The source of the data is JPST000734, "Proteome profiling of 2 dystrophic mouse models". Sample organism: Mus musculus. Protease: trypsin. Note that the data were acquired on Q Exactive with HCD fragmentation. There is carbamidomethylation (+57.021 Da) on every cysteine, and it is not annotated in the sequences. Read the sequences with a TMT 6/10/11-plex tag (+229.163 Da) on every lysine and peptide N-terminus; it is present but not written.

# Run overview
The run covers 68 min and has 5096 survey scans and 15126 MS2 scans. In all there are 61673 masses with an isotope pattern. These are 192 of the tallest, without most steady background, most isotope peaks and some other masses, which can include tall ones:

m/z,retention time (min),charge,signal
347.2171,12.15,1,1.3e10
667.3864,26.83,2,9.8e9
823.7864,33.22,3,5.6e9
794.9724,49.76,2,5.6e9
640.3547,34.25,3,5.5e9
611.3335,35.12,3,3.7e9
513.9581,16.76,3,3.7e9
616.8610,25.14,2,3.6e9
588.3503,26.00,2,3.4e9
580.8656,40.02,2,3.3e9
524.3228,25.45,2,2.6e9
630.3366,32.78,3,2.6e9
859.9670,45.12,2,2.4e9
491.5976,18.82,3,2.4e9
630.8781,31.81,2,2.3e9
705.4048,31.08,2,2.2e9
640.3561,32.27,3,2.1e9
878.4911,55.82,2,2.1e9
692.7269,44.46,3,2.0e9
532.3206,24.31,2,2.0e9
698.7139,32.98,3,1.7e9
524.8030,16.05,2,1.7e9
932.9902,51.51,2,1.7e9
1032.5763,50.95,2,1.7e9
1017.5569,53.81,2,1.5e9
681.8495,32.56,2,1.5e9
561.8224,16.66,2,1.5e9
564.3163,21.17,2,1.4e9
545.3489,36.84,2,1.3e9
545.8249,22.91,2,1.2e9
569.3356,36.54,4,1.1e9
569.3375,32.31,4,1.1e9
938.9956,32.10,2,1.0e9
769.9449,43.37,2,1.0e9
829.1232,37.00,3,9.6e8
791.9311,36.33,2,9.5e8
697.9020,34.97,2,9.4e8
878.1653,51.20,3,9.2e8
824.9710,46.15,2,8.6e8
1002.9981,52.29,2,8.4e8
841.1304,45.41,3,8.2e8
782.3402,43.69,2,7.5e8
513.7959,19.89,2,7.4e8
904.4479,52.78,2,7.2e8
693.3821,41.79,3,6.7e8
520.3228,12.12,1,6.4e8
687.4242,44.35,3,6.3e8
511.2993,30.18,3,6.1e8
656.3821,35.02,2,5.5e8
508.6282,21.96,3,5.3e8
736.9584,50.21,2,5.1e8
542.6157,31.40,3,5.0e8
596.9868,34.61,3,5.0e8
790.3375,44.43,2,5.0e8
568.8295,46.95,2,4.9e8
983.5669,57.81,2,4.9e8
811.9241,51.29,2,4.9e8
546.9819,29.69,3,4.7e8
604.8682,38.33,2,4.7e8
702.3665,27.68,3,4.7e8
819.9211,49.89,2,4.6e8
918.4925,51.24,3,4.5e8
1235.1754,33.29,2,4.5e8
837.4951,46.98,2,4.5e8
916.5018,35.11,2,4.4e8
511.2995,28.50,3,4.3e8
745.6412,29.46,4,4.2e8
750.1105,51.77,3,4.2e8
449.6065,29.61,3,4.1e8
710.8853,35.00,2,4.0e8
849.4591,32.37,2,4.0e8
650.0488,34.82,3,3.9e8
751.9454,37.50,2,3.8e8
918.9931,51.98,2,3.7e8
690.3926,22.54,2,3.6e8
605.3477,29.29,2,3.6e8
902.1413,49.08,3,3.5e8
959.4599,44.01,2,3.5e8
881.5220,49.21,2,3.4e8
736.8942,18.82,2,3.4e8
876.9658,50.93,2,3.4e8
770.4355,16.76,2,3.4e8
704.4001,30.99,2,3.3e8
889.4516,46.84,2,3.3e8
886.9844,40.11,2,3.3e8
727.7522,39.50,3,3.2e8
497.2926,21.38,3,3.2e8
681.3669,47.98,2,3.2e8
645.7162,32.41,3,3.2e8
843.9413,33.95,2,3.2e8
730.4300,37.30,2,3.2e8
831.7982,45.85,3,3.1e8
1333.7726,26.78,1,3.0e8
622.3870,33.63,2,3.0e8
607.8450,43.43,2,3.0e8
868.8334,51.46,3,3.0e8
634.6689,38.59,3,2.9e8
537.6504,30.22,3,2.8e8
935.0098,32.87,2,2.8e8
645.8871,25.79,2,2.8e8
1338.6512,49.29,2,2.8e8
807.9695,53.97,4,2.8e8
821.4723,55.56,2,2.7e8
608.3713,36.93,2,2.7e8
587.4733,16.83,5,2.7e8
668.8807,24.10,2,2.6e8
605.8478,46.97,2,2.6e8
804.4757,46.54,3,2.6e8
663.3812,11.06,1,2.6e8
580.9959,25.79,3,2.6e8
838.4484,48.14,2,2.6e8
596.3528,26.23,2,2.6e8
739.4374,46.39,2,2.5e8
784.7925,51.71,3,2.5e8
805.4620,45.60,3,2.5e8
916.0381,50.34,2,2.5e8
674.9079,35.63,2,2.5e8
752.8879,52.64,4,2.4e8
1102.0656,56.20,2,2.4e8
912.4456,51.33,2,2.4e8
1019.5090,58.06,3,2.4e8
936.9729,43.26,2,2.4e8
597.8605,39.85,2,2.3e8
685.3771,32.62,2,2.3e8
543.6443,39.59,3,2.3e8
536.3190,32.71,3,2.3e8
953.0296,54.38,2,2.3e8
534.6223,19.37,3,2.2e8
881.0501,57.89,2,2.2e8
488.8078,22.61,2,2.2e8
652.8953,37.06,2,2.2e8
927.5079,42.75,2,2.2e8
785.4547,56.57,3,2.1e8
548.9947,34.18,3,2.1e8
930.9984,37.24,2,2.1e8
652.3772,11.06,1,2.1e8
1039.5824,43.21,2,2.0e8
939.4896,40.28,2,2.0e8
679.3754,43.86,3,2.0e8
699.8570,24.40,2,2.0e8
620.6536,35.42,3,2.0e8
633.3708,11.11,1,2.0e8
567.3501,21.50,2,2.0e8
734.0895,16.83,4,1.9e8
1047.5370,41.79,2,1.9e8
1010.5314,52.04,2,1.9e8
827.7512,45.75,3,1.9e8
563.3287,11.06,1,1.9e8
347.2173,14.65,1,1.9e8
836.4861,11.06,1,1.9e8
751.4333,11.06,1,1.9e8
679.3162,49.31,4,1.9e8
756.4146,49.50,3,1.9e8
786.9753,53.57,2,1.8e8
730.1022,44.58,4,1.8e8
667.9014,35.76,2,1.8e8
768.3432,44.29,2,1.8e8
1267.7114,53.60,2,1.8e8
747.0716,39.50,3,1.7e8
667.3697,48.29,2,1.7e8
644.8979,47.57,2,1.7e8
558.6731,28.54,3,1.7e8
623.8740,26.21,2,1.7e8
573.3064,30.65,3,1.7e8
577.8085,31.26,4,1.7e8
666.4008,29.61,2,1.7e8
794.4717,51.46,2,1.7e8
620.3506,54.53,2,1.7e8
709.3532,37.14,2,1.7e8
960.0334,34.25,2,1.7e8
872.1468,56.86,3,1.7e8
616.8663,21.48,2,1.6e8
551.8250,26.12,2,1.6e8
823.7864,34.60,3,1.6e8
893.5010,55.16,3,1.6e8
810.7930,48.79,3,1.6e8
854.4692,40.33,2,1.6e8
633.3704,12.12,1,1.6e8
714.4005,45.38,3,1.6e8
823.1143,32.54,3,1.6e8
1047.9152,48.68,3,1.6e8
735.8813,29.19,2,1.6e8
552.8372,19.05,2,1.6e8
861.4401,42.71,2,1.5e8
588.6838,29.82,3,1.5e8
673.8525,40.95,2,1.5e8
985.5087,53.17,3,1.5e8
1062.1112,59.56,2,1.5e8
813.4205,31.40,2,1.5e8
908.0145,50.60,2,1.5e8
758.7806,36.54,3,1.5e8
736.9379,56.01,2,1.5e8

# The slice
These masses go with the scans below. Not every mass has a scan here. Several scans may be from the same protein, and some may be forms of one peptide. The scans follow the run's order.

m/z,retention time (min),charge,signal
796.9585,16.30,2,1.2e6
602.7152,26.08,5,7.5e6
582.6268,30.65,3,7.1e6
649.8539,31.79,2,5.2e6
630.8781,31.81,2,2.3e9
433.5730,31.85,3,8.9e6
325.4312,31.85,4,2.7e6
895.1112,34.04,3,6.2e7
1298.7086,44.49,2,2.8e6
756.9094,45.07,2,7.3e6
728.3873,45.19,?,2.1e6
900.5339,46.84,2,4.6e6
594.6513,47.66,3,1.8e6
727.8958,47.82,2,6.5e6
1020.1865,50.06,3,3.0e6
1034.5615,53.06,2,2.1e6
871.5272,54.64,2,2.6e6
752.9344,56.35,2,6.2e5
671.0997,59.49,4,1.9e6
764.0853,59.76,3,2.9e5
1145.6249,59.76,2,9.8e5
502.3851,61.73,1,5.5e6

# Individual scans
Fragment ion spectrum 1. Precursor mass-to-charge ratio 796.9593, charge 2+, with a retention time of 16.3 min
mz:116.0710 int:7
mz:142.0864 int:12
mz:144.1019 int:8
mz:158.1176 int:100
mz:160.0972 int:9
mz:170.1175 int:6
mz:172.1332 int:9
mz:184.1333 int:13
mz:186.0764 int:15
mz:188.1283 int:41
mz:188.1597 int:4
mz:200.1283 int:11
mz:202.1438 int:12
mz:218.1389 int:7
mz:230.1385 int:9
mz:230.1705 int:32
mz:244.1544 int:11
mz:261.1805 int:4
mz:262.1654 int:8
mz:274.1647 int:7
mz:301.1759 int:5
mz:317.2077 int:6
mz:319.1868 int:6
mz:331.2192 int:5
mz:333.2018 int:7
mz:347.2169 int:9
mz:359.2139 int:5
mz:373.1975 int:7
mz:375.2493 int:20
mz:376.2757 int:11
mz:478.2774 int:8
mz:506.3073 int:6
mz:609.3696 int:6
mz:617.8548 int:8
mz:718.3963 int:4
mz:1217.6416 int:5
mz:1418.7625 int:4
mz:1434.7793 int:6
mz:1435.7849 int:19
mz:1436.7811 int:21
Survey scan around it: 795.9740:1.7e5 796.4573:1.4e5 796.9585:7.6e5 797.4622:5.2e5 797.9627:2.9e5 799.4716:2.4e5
Marked peaks: {"y1 +K": 376.2757, "y6^2": 617.8548, "b1 +E": 359.2139, "b6": 1217.6416, "a1": 331.2192, "whole tag": 230.1705}
Call: EKEENEK
Reliability: low
Not ruled out: ENKEEEK (very low); EEEKNEK (very low)
More than one sequence is compatible with the scan.
Source protein: Proteasome subunit alpha type-7 (Psma7, Q9Z2U0), if the peptide is right

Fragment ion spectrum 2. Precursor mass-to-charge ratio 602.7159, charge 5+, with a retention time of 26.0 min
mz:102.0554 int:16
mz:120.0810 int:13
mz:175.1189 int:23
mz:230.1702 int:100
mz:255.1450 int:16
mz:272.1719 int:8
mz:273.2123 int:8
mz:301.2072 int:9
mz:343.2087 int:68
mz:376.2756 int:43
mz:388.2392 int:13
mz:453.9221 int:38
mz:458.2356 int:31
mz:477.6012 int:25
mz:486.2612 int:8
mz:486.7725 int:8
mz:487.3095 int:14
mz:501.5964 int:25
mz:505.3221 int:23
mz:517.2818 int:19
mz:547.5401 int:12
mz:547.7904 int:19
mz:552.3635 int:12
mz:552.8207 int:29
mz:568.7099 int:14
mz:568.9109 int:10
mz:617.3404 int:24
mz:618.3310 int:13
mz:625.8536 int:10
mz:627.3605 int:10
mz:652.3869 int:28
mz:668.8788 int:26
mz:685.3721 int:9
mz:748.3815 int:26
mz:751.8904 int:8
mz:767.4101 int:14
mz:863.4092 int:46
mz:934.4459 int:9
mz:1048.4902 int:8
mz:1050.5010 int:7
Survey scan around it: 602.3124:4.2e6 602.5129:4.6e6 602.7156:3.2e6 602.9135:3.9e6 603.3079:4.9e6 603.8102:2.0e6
Marked peaks: {"y1 +R": 175.1189, "y2 +P": 272.1719, "y3 +A": 343.2087, "y4 +D": 458.2356, "y2-NH3": 255.1450, "imm. E": 102.0554, "imm. F": 120.0810, "whole tag": 230.1702}
Call: EIAALVIDNGSGM[+15.9949]CKAGFAGDDAPR
Reliability: low
Source protein: Actin, cytoplasmic 2 (Actg1, P63260), if the peptide is right

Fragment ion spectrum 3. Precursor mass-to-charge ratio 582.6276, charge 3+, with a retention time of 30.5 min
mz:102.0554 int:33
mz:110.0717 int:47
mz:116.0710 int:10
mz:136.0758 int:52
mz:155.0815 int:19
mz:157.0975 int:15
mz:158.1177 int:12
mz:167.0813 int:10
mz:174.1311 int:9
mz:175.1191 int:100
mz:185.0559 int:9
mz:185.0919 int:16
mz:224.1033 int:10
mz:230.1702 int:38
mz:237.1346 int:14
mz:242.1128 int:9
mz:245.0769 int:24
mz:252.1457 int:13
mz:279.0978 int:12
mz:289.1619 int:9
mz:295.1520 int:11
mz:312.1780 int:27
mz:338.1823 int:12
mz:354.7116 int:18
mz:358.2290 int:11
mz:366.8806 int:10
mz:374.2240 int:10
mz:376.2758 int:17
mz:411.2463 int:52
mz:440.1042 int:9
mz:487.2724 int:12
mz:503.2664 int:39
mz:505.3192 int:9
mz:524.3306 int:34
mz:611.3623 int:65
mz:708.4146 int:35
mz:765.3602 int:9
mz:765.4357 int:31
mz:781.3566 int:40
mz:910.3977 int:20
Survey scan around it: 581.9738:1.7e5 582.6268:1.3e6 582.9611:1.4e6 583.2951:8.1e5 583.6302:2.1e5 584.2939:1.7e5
Marked peaks: {"y1 +R": 175.1191, "y2 +H": 312.1780, "y3 +V": 411.2463, "y4 +I": 524.3306, "y5 +S": 611.3623, "y6 +P": 708.4146, "y6^2": 354.7116, "y7 +G": 765.4357, "b1 +Q": 358.2290, "b2 +E": 487.2724, "b4 +YD": 765.3602, "y2-NH3": 295.1520, "GP internal": 155.0815, "PS-CO internal": 157.0975, "PS-H2O internal": 167.0813, "PS internal": 185.0919, "SGP-H2O internal": 224.1033, "VH internal": 237.1346, "SGP internal": 242.1128, "DE internal": 245.0769, "YD internal": 279.0978, "imm. E": 102.0554, "imm. H": 110.0717, "imm. Y": 136.0758, "whole tag": 230.1702}
Call: QEYDESGPSIVHR
Reliability: very high
Source protein: Actin, cytoplasmic 2 (Actg1, P63260) (or a close relative)

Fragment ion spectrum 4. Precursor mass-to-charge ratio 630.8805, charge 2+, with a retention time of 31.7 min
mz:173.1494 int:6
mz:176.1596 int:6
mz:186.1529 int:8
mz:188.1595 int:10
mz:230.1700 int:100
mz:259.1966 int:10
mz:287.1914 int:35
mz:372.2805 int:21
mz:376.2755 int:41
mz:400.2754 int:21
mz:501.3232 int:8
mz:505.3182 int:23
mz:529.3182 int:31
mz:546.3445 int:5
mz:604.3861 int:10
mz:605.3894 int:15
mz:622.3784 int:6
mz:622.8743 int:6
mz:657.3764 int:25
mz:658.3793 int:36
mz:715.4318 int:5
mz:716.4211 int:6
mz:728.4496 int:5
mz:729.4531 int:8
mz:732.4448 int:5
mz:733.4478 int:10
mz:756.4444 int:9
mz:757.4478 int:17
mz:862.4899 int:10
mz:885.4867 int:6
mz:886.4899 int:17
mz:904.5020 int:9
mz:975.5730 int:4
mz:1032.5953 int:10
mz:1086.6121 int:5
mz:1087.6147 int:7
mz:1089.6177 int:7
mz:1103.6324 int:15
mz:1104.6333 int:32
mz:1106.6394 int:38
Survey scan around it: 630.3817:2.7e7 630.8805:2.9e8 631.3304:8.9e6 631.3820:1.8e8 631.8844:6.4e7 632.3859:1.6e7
Marked peaks: {"y1 +K": 376.2755, "y2 +E": 505.3182, "y3 +V": 604.3861, "y4 +Q": 732.4448, "b1 +G": 287.1914, "b2 +L": 400.2754, "b3 +E": 529.3182, "b4 +Q": 657.3764, "b5 +V": 756.4444, "b6 +E": 885.4867, "a1": 259.1966, "a2": 372.2805, "a3": 501.3232, "a5": 728.4496, "whole tag": 230.1700}
Call: GLEQVEK
Reliability: very high
Source protein: Alpha-actinin-3 (Actn3, O88990)

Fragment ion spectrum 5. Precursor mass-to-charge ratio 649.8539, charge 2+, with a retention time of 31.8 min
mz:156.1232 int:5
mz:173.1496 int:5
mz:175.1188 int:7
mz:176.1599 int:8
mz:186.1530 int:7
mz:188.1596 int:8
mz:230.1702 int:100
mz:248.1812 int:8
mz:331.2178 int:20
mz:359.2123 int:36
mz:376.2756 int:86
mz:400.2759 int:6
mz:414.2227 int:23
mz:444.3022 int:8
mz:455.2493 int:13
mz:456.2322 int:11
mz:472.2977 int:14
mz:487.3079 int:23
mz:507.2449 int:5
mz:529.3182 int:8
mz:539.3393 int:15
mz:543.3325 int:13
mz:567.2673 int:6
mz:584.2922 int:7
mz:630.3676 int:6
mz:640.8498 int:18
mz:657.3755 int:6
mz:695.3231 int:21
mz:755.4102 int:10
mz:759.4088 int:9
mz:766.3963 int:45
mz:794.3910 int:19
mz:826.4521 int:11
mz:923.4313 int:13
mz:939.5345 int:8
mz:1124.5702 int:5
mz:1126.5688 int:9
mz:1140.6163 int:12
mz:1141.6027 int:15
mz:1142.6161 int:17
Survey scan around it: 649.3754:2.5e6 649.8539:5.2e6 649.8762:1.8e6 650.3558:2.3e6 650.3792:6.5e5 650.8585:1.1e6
Against scan 4, the neutral mass is about 37.95 Da heavier. Recurring here: scan 4's b2 and y1. Moved by the same mass: that scan's b3 to 567.2673, b4 to 695.3231, b5 to 794.3910, b6 to 923.4313.
Marked peaks: {"y1 +K": 376.2756, "b2 +GL": 400.2759, "b3 +E[+37.9469]": 567.2673, "b4 +Q": 695.3231, "b5 +V": 794.3910, "b6 +E": 923.4313, "y2-H2O": 487.3079, "a5": 766.3963, "precursor-H2O^2": 640.8498, "whole tag": 230.1702}
Call: GLEQVEK and a calcium ion in place of two protons (+37.947 Da), position not fixed by the fragments
Reliability: high
Source protein: Alpha-actinin-3 (Actn3, O88990)

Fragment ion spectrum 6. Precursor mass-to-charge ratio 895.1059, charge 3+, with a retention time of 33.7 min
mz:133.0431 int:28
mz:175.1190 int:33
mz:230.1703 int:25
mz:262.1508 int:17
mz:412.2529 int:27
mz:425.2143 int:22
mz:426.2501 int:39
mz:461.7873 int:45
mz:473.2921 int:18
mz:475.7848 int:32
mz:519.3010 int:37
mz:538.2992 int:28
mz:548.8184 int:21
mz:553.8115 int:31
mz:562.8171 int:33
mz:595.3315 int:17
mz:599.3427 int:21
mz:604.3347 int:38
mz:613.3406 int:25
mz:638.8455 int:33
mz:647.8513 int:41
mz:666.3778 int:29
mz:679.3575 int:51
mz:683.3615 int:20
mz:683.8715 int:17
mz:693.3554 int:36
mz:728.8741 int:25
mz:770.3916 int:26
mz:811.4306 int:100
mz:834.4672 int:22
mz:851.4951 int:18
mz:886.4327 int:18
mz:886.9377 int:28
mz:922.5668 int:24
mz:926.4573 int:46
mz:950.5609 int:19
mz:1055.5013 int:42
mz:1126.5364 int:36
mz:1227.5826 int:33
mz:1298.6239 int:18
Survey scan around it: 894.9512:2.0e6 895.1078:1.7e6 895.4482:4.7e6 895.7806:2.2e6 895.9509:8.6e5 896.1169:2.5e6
Marked peaks: {"y1 +R": 175.1190, "y2 +S": 262.1508, "y3 +Y": 425.2143, "y4 +L": 538.2992, "y7 +SSV": 811.4306, "y8 +D": 926.4573, "y9 +E": 1055.5013, "y10 +A": 1126.5364, "y11 +T": 1227.5826, "y12 +A": 1298.6239, "b6": 851.4951, "b6^2": 426.2501, "b7 +V": 950.5609, "b7^2": 475.7848, "b8^2 +S": 519.3010, "b9^2 +S": 562.8171, "b10^2 +T": 613.3406, "b11^2 +C": 693.3554, "b12^2 +A": 728.8741, "b4-NH3": 666.3778, "b6-NH3": 834.4672, "b9-H2O^2": 553.8115, "b10-H2O^2": 604.3347, "b13-H2O^2": 770.3916, "a7": 922.5668, "imm. C(cam)": 133.0431, "whole tag": 230.1703}
Call: ERPAPAVSSTCATAEDSSVLYSR
Reliability: high
Source protein: Bifunctional glutamate/proline--tRNA ligase (Eprs1, Q8CGC7)

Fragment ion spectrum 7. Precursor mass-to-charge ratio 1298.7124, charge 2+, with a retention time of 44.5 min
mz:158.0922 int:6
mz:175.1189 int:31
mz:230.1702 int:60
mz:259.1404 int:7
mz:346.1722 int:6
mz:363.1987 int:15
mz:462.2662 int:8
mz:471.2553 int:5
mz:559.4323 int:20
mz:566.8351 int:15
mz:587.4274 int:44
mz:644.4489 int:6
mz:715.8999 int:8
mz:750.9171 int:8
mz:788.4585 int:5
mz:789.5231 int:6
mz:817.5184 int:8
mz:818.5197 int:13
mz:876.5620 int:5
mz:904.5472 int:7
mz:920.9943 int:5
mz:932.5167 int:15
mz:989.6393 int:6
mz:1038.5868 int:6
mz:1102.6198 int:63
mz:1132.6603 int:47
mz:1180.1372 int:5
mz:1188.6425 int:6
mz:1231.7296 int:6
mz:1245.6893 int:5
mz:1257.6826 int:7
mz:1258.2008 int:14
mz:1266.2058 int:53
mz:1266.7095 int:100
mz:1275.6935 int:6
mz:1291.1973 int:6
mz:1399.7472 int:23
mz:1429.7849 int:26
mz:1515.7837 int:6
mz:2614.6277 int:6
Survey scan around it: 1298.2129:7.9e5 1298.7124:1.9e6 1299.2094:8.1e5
Marked peaks: {"y1 +R": 175.1189, "y3 +ST": 363.1987, "y4 +V": 462.2662, "y7 +NIV": 788.4585, "y9 +GS": 932.5167, "y11 +AV": 1102.6198, "b1 +K": 587.4274, "b3 +TE": 817.5184, "b4 +S": 904.5472, "b6 +ID": 1132.6603, "b7 +V": 1231.7296, "y1-NH3": 158.0922, "y2-NH3": 259.1404, "y3-NH3": 346.1722, "y14-CH4SO": 1399.7472, "b9-CH4SO": 1429.7849, "a1": 559.4323, "a3": 789.5231, "precursor-CH4SO^2": 1266.2058, "whole tag": 230.1702, "b3+i": 818.5197, "precursor-CH4SO^2+i": 1266.7095}
Call: KTESIDVM[+15.9949]DAVGSNIVVSTR selected as M+1
Reliability: very high
Source protein: NADH-ubiquinone oxidoreductase 75 kDa subunit, mitochondrial (Ndufs1, Q91VD9)

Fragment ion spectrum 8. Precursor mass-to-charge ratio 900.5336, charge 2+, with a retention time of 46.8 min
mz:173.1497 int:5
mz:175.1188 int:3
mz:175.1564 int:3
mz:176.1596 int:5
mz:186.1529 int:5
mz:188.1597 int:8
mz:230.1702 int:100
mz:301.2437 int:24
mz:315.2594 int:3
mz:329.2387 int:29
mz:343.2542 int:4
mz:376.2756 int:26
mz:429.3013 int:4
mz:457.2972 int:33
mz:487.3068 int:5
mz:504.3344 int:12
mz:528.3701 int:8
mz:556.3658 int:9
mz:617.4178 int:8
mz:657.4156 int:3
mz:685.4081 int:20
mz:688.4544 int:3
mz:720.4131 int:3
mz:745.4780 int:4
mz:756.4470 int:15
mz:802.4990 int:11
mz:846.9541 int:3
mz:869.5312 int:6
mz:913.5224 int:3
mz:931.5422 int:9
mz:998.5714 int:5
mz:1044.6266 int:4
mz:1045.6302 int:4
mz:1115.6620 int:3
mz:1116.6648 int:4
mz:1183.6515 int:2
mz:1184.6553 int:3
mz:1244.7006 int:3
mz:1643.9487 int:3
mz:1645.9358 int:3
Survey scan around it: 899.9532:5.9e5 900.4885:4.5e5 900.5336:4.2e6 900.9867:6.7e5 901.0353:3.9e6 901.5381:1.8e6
Marked peaks: {"y1 +K": 376.2756, "y2 +Q": 504.3344, "y3 +L": 617.4178, "y4 +A": 688.4544, "y5 +G": 745.4780, "y6 +G": 802.4990, "y7 +E": 931.5422, "y8 +I": 1044.6266, "y9 +A": 1115.6620, "y10 +E": 1244.7006, "b1 +V": 329.2387, "b2 +Q": 457.2972, "b3 +V": 556.3658, "b4 +E": 685.4081, "b5 +A": 756.4470, "b6 +I": 869.5312, "b7 +E": 998.5714, "b10 +GGA": 1183.6515, "y2-NH3": 487.3068, "y7-H2O": 913.5224, "a1": 301.2437, "a2": 429.3013, "a3": 528.3701, "a4": 657.4156, "whole tag": 230.1702, "y8+i": 1045.6302, "y9+i": 1116.6648, "b10+i": 1184.6553}
Call: VQVEAIEGGALQK
Reliability: very high
Source protein: Nucleotide exchange factor SIL1 (Sil1, Q9EPK6)

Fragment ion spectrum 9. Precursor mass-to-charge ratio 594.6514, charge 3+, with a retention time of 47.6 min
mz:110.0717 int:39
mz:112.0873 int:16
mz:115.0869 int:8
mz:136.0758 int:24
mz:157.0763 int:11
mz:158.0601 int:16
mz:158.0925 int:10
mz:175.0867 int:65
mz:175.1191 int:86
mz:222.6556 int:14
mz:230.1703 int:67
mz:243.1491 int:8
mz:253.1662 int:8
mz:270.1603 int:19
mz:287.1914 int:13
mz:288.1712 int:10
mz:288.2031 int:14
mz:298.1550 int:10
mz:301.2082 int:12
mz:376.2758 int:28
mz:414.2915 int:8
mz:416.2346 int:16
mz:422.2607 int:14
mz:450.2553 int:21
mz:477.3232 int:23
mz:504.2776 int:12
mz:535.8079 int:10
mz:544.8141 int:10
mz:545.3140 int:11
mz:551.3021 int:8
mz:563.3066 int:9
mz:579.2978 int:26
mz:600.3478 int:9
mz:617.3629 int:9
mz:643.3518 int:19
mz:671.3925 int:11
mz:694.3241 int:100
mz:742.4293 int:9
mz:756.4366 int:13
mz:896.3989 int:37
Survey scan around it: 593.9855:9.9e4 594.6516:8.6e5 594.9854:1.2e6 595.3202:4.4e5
Marked peaks: {"y1 +R": 175.1191, "y3^2 +IR": 222.6556, "y8^2": 544.8141, "b1 +G": 287.1914, "b2 +Y": 450.2553, "b3 +E": 579.2978, "b4 +D": 694.3241, "b5 +W[+15.9949]": 896.3989, "y1-NH3": 158.0925, "y5-NH3": 643.3518, "y6-NH3": 756.4366, "y8-H2O^2": 535.8079, "a2": 422.2607, "a3": 551.3021, "imm. R-NH3": 112.0873, "imm. Y": 136.0758, "whole tag": 230.1703, "y8^2+i": 545.3140}
Call: GYEDW[+15.9949]LLSEIRR
Reliability: high
Source protein: Alpha-actinin-3 (Actn3, O88990)

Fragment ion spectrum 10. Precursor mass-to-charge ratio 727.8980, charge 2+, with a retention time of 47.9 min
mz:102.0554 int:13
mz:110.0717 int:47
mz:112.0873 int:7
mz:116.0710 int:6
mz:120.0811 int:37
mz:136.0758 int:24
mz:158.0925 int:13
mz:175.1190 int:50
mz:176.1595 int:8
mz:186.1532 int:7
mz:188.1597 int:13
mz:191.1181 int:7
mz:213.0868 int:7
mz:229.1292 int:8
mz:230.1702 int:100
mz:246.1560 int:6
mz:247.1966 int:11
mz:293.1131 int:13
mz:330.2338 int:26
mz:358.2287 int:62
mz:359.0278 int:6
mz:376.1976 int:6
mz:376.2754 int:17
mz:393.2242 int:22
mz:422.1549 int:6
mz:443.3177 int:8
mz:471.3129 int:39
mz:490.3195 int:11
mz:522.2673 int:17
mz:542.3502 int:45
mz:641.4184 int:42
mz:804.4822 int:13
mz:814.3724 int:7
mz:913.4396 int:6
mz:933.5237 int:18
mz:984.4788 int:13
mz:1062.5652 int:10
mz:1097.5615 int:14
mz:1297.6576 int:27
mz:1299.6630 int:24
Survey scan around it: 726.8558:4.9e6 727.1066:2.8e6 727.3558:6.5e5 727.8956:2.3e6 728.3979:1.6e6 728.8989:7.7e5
Marked peaks: {"y1 +R": 175.1190, "y2 +A": 246.1560, "y3 +F": 393.2242, "y4 +E": 522.2673, "y6 +YE": 814.3724, "y7 +V": 913.4396, "y8 +A": 984.4788, "y9 +L": 1097.5615, "b1 +Q": 358.2287, "b2 +L": 471.3129, "b3 +A": 542.3502, "b4 +V": 641.4184, "b5 +Y": 804.4822, "b6 +E": 933.5237, "b7 +E": 1062.5652, "y1-NH3": 158.0925, "y2-NH3": 229.1292, "y3-NH3": 376.1976, "a1": 330.2338, "a2": 443.3177, "YE internal": 293.1131, "YEE internal": 422.1549, "imm. E": 102.0554, "imm. R-NH3": 112.0873, "imm. F": 120.0811, "imm. Y": 136.0758, "whole tag": 230.1702}
Call: QLAVYEEFAR
Reliability: very high
Source protein: CCR4-NOT transcription complex subunit 1 (Cnot1, Q6ZQ08)

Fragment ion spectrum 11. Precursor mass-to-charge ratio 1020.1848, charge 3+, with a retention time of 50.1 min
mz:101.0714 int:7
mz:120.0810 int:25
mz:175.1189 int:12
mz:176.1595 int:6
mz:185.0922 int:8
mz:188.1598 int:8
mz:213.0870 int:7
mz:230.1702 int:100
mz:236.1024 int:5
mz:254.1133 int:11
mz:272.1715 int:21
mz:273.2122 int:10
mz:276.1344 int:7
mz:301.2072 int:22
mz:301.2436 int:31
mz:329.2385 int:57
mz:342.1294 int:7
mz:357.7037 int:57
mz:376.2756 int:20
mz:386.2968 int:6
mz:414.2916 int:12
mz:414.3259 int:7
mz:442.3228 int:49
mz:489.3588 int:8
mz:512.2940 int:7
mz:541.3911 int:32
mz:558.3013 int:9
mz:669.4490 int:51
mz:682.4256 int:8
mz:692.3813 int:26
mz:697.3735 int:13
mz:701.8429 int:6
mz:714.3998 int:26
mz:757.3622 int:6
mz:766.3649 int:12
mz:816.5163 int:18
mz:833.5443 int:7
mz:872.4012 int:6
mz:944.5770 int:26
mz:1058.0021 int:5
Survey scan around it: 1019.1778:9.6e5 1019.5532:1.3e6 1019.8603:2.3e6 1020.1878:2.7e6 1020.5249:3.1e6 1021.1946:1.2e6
Marked peaks: {"y1 +R": 175.1189, "y2 +P": 272.1715, "y6": 714.3998, "y6^2": 357.7037, "y12^2": 701.8429, "y13^2 +E": 766.3649, "y15^2 +PD": 872.4012, "b1 +V": 329.2385, "b2 +I": 442.3228, "b3 +V": 541.3911, "b4 +Q": 669.4490, "b5 +F": 816.5163, "b6 +Q": 944.5770, "y4-NH3": 512.2940, "y6-NH3": 697.3735, "y13-H2O^2": 757.3622, "a1": 301.2436, "a2": 414.3259, "PS internal": 185.0922, "PD internal": 213.0870, "QF internal": 276.1344, "PDE internal": 342.1294, "imm. Q": 101.0714, "imm. F": 120.0810, "whole tag": 230.1702}
Call: VIVQFQPSSVPDEWGTTQDGQTRPR selected as M+1
Reliability: very low
Source protein: SEC23-interacting protein (Sec23ip, Q6NZC7), if the peptide is right

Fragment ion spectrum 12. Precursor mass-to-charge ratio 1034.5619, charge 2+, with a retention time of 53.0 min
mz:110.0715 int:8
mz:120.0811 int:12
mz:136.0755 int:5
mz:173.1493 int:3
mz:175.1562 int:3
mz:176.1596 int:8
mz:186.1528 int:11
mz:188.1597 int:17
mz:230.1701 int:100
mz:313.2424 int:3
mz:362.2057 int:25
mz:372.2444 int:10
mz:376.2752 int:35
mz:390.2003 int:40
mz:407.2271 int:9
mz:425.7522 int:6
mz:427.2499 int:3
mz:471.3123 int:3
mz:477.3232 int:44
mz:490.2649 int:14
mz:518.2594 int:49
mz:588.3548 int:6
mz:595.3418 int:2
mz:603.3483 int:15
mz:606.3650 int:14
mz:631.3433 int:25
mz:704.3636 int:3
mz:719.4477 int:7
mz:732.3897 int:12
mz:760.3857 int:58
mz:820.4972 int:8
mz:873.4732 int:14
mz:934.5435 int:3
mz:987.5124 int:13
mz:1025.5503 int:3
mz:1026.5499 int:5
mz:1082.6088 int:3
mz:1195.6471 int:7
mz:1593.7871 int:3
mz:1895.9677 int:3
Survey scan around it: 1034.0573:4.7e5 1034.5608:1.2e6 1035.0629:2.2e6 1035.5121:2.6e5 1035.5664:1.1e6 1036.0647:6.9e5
Marked peaks: {"y1 +K": 376.2752, "y2 +T": 477.3232, "y3 +Q[+0.9840]": 606.3650, "y4 +L": 719.4477, "y5 +T": 820.4972, "y6 +N": 934.5435, "y8 +NF": 1195.6471, "b1 +C": 390.2003, "b2 +Q": 518.2594, "b3 +L": 631.3433, "b4 +E": 760.3857, "b5 +I": 873.4732, "b6 +N": 987.5124, "y3-H2O": 588.3548, "a1": 362.2057, "a2": 490.2649, "a3": 603.3483, "a4": 732.3897, "precursor-H2O^2": 1025.5503, "imm. F": 120.0811, "whole tag": 230.1701}
Call: CQLEINFNTLQ[+0.9840]TK
Reliability: very high
Source protein: Alpha-actinin-3 (Actn3, O88990) (or a close relative)

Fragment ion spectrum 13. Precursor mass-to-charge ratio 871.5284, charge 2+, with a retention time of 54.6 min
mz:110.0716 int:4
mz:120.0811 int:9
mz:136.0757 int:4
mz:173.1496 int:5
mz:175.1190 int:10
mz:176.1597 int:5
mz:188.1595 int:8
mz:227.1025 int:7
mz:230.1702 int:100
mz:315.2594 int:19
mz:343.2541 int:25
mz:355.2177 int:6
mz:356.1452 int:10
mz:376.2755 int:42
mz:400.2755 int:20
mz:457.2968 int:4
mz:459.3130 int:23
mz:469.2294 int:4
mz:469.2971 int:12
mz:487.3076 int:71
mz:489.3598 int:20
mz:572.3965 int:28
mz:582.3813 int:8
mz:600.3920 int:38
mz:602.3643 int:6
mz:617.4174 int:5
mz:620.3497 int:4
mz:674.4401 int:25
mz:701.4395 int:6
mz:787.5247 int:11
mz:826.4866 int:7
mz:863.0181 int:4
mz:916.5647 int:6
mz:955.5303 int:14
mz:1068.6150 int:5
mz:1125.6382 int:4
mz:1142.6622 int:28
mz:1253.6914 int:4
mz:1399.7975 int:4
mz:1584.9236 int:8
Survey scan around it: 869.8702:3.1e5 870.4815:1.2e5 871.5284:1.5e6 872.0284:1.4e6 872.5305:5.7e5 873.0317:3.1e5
Marked peaks: {"y1 +K": 376.2755, "y2 +L": 489.3598, "y3 +Q": 617.4174, "y4 +G": 674.4401, "y5 +I": 787.5247, "y6 +E": 916.5647, "y8 +PE": 1142.6622, "y11 +GSL": 1399.7975, "b1 +L": 343.2541, "b2 +G": 400.2755, "b3 +S": 487.3076, "b4 +L": 600.3920, "b6 +PE": 826.4866, "b7 +E": 955.5303, "b8 +I": 1068.6150, "b9 +G": 1125.6382, "b10 +Q": 1253.6914, "b3-H2O": 469.2971, "b4-H2O": 582.3813, "a1": 315.2594, "a3": 459.3130, "a4": 572.3965, "precursor-NH3^2": 863.0181, "PE internal": 227.1025, "PEE internal": 356.1452, "LPEE internal": 469.2294, "whole tag": 230.1702}
Call: LGSLPEEIGQLK
Reliability: very high
Source protein: Leucine-rich repeat and calponin homology domain-containing protein 1 (Lrch1, P62046)

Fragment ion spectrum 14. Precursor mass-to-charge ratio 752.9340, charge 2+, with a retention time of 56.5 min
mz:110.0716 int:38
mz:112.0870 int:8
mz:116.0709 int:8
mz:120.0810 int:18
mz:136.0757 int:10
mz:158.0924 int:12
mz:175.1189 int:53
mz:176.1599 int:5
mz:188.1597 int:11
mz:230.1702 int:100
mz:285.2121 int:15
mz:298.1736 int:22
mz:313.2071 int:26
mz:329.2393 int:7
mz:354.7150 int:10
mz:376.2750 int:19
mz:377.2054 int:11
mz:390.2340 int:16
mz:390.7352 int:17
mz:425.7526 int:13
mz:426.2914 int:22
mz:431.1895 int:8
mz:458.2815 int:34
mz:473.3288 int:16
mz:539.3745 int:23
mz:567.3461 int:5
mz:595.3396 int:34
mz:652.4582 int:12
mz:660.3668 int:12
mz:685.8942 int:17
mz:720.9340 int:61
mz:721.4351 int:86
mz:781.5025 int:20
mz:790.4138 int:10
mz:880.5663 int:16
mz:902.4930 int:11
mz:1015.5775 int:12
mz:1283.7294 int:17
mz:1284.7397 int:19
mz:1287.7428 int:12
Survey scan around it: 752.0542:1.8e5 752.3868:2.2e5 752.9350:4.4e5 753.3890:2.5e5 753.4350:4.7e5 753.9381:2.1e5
Marked peaks: {"y1 +R": 175.1189, "y6": 660.3668, "y8 +LE": 902.4930, "y9 +L": 1015.5775, "b1 +M[+15.9949]": 377.2054, "y1-NH3": 158.0924, "y4-NH3": 431.1895, "b2-CH4SO": 426.2914, "b3-CH4SO": 539.3745, "b4-CH4SO": 652.4582, "b5-CH4SO": 781.5025, "b6-CH4SO": 880.5663, "precursor-CH4SO^2": 720.9340, "imm. R-NH3": 112.0870, "whole tag": 230.1702, "precursor-CH4SO^2+i": 721.4351}
Call: M[+15.9949]LLLEVISGER
Reliability: high
Source protein: Alpha-actinin-3 (Actn3, O88990) (or a close relative)

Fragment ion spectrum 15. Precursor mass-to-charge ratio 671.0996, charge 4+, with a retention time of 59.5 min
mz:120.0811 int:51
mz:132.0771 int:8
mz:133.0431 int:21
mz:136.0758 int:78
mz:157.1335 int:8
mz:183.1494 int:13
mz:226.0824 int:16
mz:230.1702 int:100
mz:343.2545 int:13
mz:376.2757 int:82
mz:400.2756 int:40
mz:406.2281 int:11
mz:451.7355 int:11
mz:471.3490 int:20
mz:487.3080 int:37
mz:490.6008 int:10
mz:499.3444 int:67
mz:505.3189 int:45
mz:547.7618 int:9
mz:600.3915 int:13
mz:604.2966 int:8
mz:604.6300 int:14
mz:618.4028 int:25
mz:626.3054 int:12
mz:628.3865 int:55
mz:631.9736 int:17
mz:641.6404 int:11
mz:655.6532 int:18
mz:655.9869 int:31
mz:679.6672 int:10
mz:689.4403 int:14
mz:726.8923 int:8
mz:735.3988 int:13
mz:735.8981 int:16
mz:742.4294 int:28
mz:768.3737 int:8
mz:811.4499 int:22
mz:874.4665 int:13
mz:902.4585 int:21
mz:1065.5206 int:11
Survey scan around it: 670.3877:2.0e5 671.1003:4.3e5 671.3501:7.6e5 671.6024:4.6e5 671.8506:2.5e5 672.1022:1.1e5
Marked peaks: no assignments
Call: unidentified

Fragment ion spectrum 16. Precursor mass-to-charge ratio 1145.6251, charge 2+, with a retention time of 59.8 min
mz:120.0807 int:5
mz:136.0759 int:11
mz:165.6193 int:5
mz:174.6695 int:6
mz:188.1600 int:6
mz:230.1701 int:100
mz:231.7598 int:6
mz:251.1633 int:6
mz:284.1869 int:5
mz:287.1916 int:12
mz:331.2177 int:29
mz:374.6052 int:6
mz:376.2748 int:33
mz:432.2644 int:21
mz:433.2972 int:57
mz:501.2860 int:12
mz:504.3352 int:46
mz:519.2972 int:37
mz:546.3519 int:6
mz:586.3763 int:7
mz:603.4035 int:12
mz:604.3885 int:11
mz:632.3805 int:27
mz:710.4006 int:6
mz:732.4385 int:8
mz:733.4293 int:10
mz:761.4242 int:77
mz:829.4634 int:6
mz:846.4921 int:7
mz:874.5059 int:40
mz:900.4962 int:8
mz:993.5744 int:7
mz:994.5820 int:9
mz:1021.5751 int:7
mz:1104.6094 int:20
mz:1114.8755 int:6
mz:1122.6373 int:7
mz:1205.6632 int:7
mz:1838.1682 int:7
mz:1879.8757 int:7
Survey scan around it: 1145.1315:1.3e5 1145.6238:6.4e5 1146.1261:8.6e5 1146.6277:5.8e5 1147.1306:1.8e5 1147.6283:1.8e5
Marked peaks: {"y1 +K": 376.2748, "y2 +G": 433.2972, "y3 +A": 504.3352, "y4 +V": 603.4035, "y5 +E": 732.4385, "y6 +N": 846.4921, "y8 +YL": 1122.6373, "b1 +T": 331.2177, "b2 +T": 432.2644, "b3 +S": 519.2972, "b4 +L": 632.3805, "b5 +E": 761.4242, "b6 +L": 874.5059, "b7 +F": 1021.5751, "y4-NH3": 586.3763, "y6-NH3": 829.4634, "b3-H2O": 501.2860, "b8-CH4SO": 1104.6094, "a4": 604.3885, "a5": 733.4293, "a7": 993.5744, "imm. F": 120.0807, "imm. Y": 136.0759, "whole tag": 230.1701, "a7+i": 994.5820}
Call: TTSLELFM[+15.9949]YLNEVAGK
Reliability: very high
Source protein: Argininosuccinate synthase (Ass1, P16460)

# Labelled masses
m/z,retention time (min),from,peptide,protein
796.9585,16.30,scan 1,EKEENEK (only a guess),"Psma7, if the peptide is right"
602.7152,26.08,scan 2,EIAALVIDNGSGM[+15.9949]CKAGFAGDDAPR (only a guess),"Actg1, if the peptide is right"
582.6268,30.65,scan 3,QEYDESGPSIVHR,Actg1 (or a close relative)
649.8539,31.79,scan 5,"GLEQVEK and a calcium ion in place of two protons (+37.947 Da), position not fixed by the fragments",Actn3
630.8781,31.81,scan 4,GLEQVEK,Actn3
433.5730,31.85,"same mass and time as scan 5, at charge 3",GLEQVEK with a calcium ion in place of two protons (+37.947 Da); the site is not settled,Actn3
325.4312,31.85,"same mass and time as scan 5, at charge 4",GLEQVEK with a calcium ion in place of two protons (+37.947 Da) (unlocalised),Actn3
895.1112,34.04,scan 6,ERPAPAVSSTCATAEDSSVLYSR,Eprs1
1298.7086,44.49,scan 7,KTESIDVM[+15.9949]DAVGSNIVVSTR selected as M+1,Ndufs1
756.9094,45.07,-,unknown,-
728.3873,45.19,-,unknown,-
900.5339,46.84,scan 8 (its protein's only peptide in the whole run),VQVEAIEGGALQK,Sil1 (rests on one peptide)
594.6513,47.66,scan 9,GYEDW[+15.9949]LLSEIRR,Actn3
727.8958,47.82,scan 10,QLAVYEEFAR,Cnot1
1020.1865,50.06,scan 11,VIVQFQPSSVPDEWGTTQDGQTRPR selected as M+1 (only a guess),"Sec23ip, if the peptide is right"
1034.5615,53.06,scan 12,CQLEINFNTLQ[+0.9840]TK,Actn3 (or a close relative)
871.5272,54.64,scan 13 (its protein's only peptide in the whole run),LGSLPEEIGQLK,Lrch1 (rests on one peptide)
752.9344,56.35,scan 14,M[+15.9949]LLLEVISGER,Actn3 (or a close relative)
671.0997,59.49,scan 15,unknown,-
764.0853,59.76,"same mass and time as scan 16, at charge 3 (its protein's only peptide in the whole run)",TTSLELFM[+15.9949]YLNEVAGK,Ass1 (rests on one peptide)
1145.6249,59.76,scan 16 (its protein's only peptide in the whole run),TTSLELFM[+15.9949]YLNEVAGK,Ass1 (rests on one peptide)
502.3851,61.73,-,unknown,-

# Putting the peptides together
- Scans 4, 5, 9, 12 and 14: 4 peptides of Alpha-actinin-3 (Actn3, O88990). These scans cover residues 79-89, 345-357 and 383-401 of its 900 residues. 2 of the peptides could also come from a close relative.